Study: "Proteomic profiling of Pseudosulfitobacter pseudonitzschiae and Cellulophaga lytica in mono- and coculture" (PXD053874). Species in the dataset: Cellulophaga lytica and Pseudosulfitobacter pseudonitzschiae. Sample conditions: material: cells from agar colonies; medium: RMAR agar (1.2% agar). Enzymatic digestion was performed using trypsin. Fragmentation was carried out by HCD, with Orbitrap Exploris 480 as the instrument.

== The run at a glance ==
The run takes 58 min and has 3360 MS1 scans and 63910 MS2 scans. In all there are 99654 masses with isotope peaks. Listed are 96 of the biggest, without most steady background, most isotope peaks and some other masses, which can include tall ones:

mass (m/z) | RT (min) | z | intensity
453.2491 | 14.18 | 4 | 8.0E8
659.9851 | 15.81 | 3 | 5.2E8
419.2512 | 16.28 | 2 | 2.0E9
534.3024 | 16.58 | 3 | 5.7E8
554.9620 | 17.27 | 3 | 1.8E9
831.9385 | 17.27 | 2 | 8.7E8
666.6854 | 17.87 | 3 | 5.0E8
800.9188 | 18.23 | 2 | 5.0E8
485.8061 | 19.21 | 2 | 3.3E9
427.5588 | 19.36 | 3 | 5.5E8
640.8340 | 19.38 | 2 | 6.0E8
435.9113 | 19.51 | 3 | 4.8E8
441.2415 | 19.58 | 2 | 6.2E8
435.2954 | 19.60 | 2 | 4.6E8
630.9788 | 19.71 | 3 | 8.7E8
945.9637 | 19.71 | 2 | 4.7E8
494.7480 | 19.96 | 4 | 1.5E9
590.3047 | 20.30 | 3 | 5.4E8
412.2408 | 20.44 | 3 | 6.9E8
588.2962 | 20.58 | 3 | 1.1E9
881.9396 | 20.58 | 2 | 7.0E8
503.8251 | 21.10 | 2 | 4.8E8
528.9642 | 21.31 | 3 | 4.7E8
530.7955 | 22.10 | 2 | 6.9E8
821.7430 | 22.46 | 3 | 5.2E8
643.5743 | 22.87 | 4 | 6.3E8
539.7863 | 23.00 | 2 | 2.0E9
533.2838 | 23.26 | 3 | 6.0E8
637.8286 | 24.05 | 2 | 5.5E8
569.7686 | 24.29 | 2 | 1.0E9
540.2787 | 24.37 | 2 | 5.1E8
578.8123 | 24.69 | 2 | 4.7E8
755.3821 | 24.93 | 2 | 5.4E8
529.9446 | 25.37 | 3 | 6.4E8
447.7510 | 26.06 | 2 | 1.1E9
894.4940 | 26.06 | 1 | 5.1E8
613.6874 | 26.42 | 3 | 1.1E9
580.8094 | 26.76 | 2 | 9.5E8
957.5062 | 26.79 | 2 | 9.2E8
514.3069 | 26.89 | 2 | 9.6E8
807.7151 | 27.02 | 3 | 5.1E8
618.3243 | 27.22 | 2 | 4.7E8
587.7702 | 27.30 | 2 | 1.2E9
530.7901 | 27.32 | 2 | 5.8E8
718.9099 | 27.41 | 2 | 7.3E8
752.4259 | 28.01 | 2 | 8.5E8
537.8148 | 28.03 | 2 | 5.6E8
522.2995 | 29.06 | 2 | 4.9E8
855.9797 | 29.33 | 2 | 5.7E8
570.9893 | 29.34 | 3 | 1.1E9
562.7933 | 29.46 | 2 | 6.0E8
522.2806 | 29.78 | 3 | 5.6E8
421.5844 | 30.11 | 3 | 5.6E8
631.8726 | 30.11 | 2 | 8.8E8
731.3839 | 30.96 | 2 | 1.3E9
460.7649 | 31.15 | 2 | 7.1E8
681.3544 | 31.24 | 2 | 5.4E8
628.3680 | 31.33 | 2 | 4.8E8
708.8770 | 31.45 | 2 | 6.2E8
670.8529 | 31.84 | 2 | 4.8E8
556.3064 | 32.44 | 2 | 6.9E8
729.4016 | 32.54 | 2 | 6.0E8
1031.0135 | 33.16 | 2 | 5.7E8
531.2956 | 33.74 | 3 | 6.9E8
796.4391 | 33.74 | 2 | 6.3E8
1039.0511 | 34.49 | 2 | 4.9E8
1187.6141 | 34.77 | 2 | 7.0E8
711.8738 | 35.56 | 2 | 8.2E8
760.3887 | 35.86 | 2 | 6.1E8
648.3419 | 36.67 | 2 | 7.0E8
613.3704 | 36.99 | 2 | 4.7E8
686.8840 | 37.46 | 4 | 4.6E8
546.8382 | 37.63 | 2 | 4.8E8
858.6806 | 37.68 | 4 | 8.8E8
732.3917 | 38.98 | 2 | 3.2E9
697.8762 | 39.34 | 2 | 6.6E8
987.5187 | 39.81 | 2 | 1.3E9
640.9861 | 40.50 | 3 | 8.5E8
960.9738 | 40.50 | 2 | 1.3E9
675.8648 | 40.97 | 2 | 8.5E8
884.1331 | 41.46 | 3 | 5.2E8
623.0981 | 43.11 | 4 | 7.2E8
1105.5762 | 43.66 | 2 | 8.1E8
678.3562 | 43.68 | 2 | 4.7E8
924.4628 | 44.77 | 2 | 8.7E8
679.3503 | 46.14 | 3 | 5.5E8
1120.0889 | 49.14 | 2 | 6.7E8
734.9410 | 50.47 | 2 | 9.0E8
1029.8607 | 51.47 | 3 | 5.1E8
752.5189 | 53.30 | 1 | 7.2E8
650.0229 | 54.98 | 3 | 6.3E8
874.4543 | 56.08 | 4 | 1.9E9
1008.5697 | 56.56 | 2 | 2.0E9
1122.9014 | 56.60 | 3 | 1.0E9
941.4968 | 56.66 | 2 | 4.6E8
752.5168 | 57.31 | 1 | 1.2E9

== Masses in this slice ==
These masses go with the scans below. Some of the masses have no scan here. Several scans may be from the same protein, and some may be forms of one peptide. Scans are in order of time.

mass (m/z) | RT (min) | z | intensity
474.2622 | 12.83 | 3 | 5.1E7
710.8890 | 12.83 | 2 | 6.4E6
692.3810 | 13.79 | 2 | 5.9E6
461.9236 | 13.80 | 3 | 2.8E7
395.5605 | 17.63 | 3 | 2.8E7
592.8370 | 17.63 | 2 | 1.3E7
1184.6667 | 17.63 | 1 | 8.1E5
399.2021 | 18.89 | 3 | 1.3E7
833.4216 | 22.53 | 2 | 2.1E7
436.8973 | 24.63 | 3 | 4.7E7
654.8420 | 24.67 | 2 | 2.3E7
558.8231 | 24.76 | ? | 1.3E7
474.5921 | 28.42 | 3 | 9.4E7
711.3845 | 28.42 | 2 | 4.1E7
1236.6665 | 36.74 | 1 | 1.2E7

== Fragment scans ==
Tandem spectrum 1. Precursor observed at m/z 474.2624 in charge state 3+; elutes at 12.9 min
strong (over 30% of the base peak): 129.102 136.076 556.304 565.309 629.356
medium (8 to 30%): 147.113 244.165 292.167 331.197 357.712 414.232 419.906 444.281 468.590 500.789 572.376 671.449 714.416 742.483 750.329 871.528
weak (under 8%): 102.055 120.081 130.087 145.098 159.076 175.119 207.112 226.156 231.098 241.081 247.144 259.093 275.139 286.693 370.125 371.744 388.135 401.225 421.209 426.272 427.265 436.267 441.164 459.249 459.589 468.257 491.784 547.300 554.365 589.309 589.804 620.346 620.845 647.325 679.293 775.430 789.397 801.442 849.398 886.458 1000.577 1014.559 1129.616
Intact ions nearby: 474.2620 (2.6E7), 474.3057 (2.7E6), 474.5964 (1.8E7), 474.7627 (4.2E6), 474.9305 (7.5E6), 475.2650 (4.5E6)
Match: YKEEEAVKLSPK (prob. 0.99)
Fragment matches:
129.102	y1-H2O
136.076	immonium Y
629.356	y11 2+
565.309	y10 2+
556.304	y10-H2O 2+
572.376	y5
244.165	y2
147.113	y1
419.906	y11 3+
444.281	y4
331.197	y3
468.590	precursor-NH3 3+
871.528	y8
671.449	y6
500.789	y9 2+
292.167	b2
742.483	y7
750.329	b6
371.744	y7 2+
849.398	b7
1000.577	y9
241.081	int EE-H2O
620.845	y11-NH3 2+
589.309	b10 2+
259.093	int EE
231.098	int EE-CO
286.693	y5 2+
620.346	y11-H2O 2+
679.293	b5
102.055	immonium E
1129.616	y10
491.784	y9-H2O 2+
436.267	y8 2+
468.257	precursor-H2O 3+
275.139	b2-NH3
427.265	y8-H2O 2+
421.209	b3
226.156	y2-H2O
426.272	y4-H2O
388.135	int EEE
130.087	y1-NH3
554.365	y5-H2O
370.125	int EEE-H2O

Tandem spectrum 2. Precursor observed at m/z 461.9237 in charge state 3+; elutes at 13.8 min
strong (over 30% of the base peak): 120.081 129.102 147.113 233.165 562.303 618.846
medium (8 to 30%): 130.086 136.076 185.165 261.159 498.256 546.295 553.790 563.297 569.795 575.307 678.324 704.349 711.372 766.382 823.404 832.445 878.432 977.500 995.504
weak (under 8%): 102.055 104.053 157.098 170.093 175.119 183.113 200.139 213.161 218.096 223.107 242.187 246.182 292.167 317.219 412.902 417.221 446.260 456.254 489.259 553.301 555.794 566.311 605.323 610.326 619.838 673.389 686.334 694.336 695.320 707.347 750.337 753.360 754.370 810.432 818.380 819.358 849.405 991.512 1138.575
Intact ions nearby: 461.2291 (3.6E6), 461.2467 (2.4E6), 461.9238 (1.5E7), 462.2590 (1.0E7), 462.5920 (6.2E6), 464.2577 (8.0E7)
Match: FLKYKEEEAVK (prob. 0.99)
Fragment matches:
120.081	immonium F
562.303	y9 2+
129.102	y1-H2O
233.165	a2
618.846	y10 2+
147.113	y1
995.504	y8
130.086	y1-NH3
704.349	y6
498.256	y8 2+
832.445	y7
261.159	b2
977.500	y8-H2O
575.307	y5
136.076	immonium Y
569.795	b9 2+
553.790	y9-NH3 2+
292.167	int KY
242.187	int LK
317.219	y3
446.260	y4
246.182	y2
610.326	b10-H2O 2+
412.902	y10 3+
553.301	y9-H2O 2+
686.334	y6-H2O
489.259	y8-H2O 2+
1138.575	b9
456.254	precursor-NH3 3+
102.055	immonium E

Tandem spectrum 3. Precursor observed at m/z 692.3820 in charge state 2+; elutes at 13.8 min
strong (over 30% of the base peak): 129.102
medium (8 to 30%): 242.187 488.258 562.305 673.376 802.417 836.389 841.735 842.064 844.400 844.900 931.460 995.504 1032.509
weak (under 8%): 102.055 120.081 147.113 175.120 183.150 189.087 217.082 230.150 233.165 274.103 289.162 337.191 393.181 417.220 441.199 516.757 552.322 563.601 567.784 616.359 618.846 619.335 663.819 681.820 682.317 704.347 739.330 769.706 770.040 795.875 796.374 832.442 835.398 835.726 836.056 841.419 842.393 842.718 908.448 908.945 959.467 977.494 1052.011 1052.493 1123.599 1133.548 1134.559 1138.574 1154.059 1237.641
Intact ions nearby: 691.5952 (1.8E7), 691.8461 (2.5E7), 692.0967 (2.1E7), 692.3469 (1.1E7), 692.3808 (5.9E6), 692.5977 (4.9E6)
Same neutral mass as scan 2, at another charge and at about the same time. Recurring here: that scan's b9, y1, y6, y7, y8, y9 2+ and y10 2+.
Match: FLKYKEEEAVK (prob. 0.99)
Fragment matches:
129.102	y1-H2O
562.305	y9 2+
995.504	y8
1123.599	y9
120.081	immonium F
233.165	a2
832.442	y7
147.113	y1
618.846	y10 2+
977.494	y8-H2O
102.055	immonium E
552.322	b4
1237.641	b10
1138.574	b9
704.347	y6
Apparently also in the isolation window: LKSEGFGQTKPLDDNTTEEGKAQNR/4 at m/z 691.60, with y1 175.120, b2 242.187, y2 289.162, y3 417.220, y4 488.258, y6 673.376, y7 802.417, y8 931.460, y9 1032.509

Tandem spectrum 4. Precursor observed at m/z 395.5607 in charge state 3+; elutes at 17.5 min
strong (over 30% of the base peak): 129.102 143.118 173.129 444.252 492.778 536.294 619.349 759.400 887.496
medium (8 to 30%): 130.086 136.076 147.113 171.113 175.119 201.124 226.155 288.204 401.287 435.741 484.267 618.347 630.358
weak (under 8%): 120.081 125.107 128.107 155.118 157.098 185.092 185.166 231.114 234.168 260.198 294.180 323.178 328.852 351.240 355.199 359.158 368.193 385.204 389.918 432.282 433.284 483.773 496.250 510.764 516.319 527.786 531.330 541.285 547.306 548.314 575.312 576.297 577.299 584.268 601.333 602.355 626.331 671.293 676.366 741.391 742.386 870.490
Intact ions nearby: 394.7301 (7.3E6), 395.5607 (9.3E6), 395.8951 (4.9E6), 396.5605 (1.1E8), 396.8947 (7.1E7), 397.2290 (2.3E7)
Match: LSPKENDLLR (prob. 0.99)
Fragment matches:
492.778	y8 2+
759.400	y6
444.252	y7 2+
536.294	y9 2+
173.129	a2
887.496	y7
630.358	y5
201.124	b2
226.155	int PK
401.287	y3
288.204	y2
175.119	y1
484.267	y8-NH3 2+
435.741	y7-NH3 2+
584.268	int PKEND
516.319	y4
328.852	y8 3+
157.098	int SP-CO
741.391	y6-H2O
355.199	int PKE
527.786	y9-NH3 2+
185.092	int SP
483.773	y8-H2O 2+

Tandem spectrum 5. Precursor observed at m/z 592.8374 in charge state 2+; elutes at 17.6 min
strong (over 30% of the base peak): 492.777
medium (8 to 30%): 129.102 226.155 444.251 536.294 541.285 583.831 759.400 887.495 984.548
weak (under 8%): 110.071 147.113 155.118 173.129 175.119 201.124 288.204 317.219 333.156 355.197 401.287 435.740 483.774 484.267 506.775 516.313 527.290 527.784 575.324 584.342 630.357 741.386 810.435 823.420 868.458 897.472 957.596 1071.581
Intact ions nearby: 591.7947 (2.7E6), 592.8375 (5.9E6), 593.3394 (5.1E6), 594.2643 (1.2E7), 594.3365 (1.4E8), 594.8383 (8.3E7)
The same neutral mass as scan 4, in a different charge state and at about the same time. Shared peaks include scan 4's y3, y4, y5, y6, y7, y7 2+, y8 2+ and y9 2+.
Match: LSPKENDLLR (prob. 0.99)
Fragment matches:
492.777	y8 2+
759.400	y6
536.294	y9 2+
984.548	y8
583.831	precursor-H2O 2+
444.251	y7 2+
887.495	y7
226.155	int PK
630.357	y5
401.287	y3
173.129	a2
201.124	b2
175.119	y1
484.267	y8-NH3 2+
527.290	y9-H2O 2+
516.313	y4
483.774	y8-H2O 2+
527.784	y9-NH3 2+
1071.581	y9
741.386	y6-H2O
435.740	y7-NH3 2+
355.197	int PKE
288.204	y2
897.472	b8

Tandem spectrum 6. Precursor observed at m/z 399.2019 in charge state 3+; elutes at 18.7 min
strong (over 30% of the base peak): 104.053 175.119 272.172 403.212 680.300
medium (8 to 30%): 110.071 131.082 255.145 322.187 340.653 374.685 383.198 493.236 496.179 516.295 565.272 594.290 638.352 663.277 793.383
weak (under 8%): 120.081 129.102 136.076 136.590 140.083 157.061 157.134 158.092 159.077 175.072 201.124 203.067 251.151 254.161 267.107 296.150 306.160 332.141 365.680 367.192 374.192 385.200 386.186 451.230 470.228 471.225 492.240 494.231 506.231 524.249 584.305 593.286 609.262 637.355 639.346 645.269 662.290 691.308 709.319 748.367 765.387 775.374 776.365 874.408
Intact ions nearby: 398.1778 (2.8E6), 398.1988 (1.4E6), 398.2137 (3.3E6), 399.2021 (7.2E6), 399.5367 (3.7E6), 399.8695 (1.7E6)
Match: ALHENDLMPR (prob. 0.99)
Fragment matches:
272.172	y2
403.212	y3
680.300	b6
175.119	y1
104.053	immonium M
496.179	int HEND
516.295	y4
793.383	b7
322.187	b3
110.071	immonium H
255.145	y2-NH3
340.653	b6 2+
663.277	b6-NH3
565.272	b5
451.230	b4
765.387	a7
136.590	y2 2+
662.290	b6-H2O
386.186	y3-NH3
157.134	a2
158.092	y1-NH3
267.107	int HE
332.141	b6-NH3 2+
874.408	y7
385.200	y3-H2O
775.374	b7-H2O
254.161	y2-H2O
251.151	int LH

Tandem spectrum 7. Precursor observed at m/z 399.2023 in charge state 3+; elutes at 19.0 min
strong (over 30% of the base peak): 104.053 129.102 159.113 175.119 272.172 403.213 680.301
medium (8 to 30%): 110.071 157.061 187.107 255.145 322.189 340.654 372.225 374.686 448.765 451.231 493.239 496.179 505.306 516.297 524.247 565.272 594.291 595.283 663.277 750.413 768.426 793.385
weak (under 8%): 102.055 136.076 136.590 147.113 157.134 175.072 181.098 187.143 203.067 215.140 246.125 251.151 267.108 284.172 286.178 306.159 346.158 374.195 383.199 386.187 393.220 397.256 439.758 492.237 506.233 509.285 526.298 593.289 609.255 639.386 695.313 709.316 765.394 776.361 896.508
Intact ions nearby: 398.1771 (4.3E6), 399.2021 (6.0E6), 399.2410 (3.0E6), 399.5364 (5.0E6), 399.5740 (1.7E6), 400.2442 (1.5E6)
The same precursor as scan 6 and at about the same time. The peaks in common include that scan's b6, b6 2+, b7, y1, y2, y2 2+, y3 and y4.
Match: ALHENDLMPR (prob. 0.99)
Fragment matches:
272.172	y2
403.213	y3
680.301	b6
175.119	y1
104.053	immonium M
496.179	int HEND
110.071	immonium H
793.385	b7
516.297	y4
322.189	b3
255.145	y2-NH3
340.654	b6 2+
565.272	b5
451.231	b4
663.277	b6-NH3
251.151	int LH
765.394	a7
136.590	y2 2+
506.233	y8 2+
157.134	a2
102.055	immonium E
267.108	int HE
386.187	y3-NH3
776.361	b7-NH3

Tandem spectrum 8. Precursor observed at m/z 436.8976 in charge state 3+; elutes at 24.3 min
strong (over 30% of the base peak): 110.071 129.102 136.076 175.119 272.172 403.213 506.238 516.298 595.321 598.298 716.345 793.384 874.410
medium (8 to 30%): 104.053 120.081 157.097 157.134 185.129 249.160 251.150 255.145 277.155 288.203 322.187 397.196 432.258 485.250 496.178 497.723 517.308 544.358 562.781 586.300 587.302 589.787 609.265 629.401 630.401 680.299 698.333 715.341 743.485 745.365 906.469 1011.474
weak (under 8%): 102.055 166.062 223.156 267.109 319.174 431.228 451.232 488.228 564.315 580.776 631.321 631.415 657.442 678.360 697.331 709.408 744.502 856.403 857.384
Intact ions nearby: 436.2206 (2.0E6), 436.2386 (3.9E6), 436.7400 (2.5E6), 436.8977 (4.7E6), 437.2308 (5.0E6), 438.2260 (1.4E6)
Compared with scan 7, this peptide measures about 113.09 Da heavier. Recurring here: that scan's y1, y2, y3, y4 and y8 2+. Shifted by that mass, divided by the ion's charge: that scan's b4 to 564.315 (b5 here), b5 to 678.360 (b6 here), b6 to 793.384 (b7 here), b6 2+ to 397.196 (b7 2+ here), b7 to 906.469 (b8 here).
Match: LALHENDLMPR (prob. 0.99)
Fragment matches:
506.238	y8 2+
403.213	y3
874.410	y7
272.172	y2
598.298	y10 2+
793.384	b7
175.119	y1
516.298	y4
110.071	immonium H
157.134	a2
745.365	y6
322.187	int ALH
562.781	y9 2+
251.150	int LH
104.053	immonium M
185.129	b2
496.178	int HEND
255.145	y2-NH3
1011.474	y8
497.723	y8-NH3 2+
589.787	y10-NH3 2+
906.469	b8
397.196	b7 2+
857.384	y7-NH3
631.321	y5
267.109	int HE
102.055	immonium E
564.315	b5
856.403	y7-H2O
678.360	b6
451.232	int ALHE
223.156	int LH-CO

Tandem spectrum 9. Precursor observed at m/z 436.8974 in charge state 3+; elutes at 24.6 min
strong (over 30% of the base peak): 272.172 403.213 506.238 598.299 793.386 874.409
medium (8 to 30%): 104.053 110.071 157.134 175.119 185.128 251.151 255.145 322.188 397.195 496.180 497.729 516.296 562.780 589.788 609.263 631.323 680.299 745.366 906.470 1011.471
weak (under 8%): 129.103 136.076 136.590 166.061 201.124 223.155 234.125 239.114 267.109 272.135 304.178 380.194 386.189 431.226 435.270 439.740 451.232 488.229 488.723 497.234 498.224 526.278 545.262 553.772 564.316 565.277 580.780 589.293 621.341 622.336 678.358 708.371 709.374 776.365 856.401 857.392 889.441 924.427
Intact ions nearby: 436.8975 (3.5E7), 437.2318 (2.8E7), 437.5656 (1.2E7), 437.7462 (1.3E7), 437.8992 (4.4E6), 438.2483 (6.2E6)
Same precursor as scan 8 and at about the same time. Recurring here: scan 8's y4, y5, y6, y7, y8, y8 2+, y9 2+ and y10 2+.
Match: LALHENDLMPR (prob. 0.99)
Fragment matches:
506.238	y8 2+
272.172	y2
403.213	y3
874.409	y7
598.299	y10 2+
793.386	b7
516.296	y4
745.366	y6
157.134	a2
562.780	y9 2+
110.071	immonium H
175.119	y1
251.151	int LH
322.188	int ALH
104.053	immonium M
185.128	b2
255.145	y2-NH3
496.180	int HEND
397.195	b7 2+
631.323	y5
589.788	y10-NH3 2+
906.470	b8
1011.471	y8
497.729	y8-NH3 2+
267.109	int HE
431.226	precursor-NH3 3+
856.401	y7-H2O
451.232	int ALHE
776.365	b7-NH3
380.194	int LHE
497.234	y8-H2O 2+
553.772	y9-H2O 2+
589.293	y10-H2O 2+
435.270	b4
223.155	int LH-CO
386.189	y3-NH3
678.358	b6
136.590	y2 2+
564.316	b5
889.441	b8-NH3
239.114	int HE-CO

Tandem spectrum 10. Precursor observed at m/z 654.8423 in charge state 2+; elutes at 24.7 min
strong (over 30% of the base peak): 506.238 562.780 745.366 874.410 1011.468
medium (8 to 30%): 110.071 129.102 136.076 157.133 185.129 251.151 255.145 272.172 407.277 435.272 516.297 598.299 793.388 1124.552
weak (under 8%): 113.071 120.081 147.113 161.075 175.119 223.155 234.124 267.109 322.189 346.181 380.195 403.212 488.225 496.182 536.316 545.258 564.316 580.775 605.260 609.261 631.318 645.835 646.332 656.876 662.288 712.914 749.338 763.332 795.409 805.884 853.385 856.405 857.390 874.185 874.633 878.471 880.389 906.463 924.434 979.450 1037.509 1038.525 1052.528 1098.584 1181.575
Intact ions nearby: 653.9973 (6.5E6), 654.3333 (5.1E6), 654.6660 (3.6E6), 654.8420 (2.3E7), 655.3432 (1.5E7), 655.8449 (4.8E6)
The same neutral mass as scan 9, in a different charge state and at about the same time. The peaks in common include that scan's y4, y5, y6, y7, y8, y8 2+, y9 2+ and y10 2+.
Match: LALHENDLMPR (prob. 0.99)
Fragment matches:
506.238	y8 2+
874.410	y7
1011.468	y8
562.780	y9 2+
745.366	y6
110.071	immonium H
516.297	y4
185.129	b2
598.299	y10 2+
272.172	y2
407.277	a4
793.388	b7
435.272	b4
157.133	a2
251.151	int LH
1124.552	y9
255.145	y2-NH3
564.316	b5
646.332	precursor-NH3 2+
631.318	y5
267.109	int HE
403.212	y3
906.463	b8
645.835	precursor-H2O 2+
496.182	int HEND
1037.509	b9
856.405	y7-H2O
223.155	int LH-CO
175.119	y1
322.189	int ALH
380.195	int LHE
536.316	a5
878.471	a8
857.390	y7-NH3

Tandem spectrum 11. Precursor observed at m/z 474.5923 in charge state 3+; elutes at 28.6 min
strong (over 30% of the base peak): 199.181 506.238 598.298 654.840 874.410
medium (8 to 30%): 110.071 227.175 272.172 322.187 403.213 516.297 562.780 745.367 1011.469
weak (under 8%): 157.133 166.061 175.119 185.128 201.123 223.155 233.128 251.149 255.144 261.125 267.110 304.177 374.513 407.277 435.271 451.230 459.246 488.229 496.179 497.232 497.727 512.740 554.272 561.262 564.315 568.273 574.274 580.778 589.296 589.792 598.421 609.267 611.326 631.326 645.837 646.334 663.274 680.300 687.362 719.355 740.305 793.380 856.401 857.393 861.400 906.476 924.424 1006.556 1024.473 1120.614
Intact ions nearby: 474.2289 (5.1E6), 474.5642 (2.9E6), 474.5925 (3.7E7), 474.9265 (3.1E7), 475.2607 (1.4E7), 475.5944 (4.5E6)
Compared with scan 8, the neutral mass is about 113.08 Da heavier. The peaks in common include that scan's y4, y5, y6, y7, y8, y8 2+, y9 2+ and y10 2+. Moved by the same mass: that scan's b7 to 906.476 (b8 here).
Match: LLALHENDLMPR (prob. 0.99)
Fragment matches:
506.238	y8 2+
874.410	y7
199.181	a2
598.298	y10 2+
654.840	y11 2+
745.367	y6
516.297	y4
110.071	immonium H
562.780	y9 2+
1011.469	y8
322.187	int ALH
272.172	y2
403.213	y3
227.175	b2
157.133	int LA-CO
631.326	y5
267.110	int HE
255.144	y2-NH3
906.476	b8
175.119	y1
496.179	int HEND
451.230	int ALHE
185.128	int LA
251.149	int LH
497.727	y8-NH3 2+
497.232	y8-H2O 2+
646.334	y11-H2O 2+ iso1
856.401	y7-H2O
589.296	y10-H2O 2+
435.271	int LALH
645.837	y11-H2O 2+
223.155	int LH-CO
554.272	y9-NH3 2+

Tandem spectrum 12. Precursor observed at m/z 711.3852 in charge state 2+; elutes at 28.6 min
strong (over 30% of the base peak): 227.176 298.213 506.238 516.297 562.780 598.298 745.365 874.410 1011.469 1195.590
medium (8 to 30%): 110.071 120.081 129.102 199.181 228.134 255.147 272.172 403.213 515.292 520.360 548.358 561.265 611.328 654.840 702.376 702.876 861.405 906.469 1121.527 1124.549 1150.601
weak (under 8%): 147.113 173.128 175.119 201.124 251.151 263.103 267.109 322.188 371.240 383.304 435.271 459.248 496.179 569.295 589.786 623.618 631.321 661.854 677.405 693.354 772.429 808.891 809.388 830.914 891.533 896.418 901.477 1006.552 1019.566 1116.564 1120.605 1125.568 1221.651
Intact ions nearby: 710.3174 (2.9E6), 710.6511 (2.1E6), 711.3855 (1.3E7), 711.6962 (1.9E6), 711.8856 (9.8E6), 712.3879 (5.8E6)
Same neutral mass as scan 11, at another charge and at about the same time. The peaks in common include that scan's y5, y6, y7, y8, y8 2+, y9 2+, y10 2+ and y11 2+.
Match: LLALHENDLMPR (prob. 0.99)
Fragment matches:
1011.469	y8
506.238	y8 2+
874.410	y7
598.298	y10 2+
298.213	b3
516.297	y4
227.176	b2
1195.590	y10
745.365	y6
562.780	y9 2+
654.840	y11 2+
1124.549	y9
199.181	a2
272.172	y2
110.071	immonium H
906.469	b8
548.358	b5
702.876	precursor-NH3 2+
702.376	precursor-H2O 2+
520.360	a5
1150.601	b10
255.147	y2-NH3
403.213	y3
175.119	y1
251.151	int LH
631.321	y5
677.405	b6
496.179	int HEND
322.188	int ALH
267.109	int HE
589.786	y10-NH3 2+
435.271	int LALH

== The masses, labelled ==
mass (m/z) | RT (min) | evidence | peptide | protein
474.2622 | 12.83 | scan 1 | YKEEEAVKLSPK | Two component transcriptional regulator, winged helix family (F0RF83)
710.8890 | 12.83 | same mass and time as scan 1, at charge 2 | YKEEEAVKLSPK | Two component transcriptional regulator, winged helix family (F0RF83)
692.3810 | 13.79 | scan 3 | FLKYKEEEAVK | Two component transcriptional regulator, winged helix family (F0RF83)
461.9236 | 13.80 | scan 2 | FLKYKEEEAVK | Two component transcriptional regulator, winged helix family (F0RF83)
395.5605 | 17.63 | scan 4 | LSPKENDLLR | Two component transcriptional regulator, winged helix family (F0RF83)
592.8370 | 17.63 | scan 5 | LSPKENDLLR | Two component transcriptional regulator, winged helix family (F0RF83)
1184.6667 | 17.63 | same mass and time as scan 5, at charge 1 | LSPKENDLLR | Two component transcriptional regulator, winged helix family (F0RF83)
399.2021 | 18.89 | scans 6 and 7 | ALHENDLMPR | Two component transcriptional regulator, winged helix family (F0RF83)
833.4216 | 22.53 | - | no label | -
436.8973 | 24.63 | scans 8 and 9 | LALHENDLMPR | Two component transcriptional regulator, winged helix family (F0RF83)
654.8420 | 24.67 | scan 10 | LALHENDLMPR | Two component transcriptional regulator, winged helix family (F0RF83)
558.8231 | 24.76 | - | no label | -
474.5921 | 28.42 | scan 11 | LLALHENDLMPR | Two component transcriptional regulator, winged helix family (F0RF83)
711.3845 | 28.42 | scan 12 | LLALHENDLMPR | Two component transcriptional regulator, winged helix family (F0RF83)
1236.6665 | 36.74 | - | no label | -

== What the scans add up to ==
- Scans 1, 2, 3, 4, 5, 6, 7, 8, 9, 10, 11 and 12: 6 peptides of Two component transcriptional regulator, winged helix family (Celly_3283, F0RF83). These scans cover residues 150-182 of its 238 residues.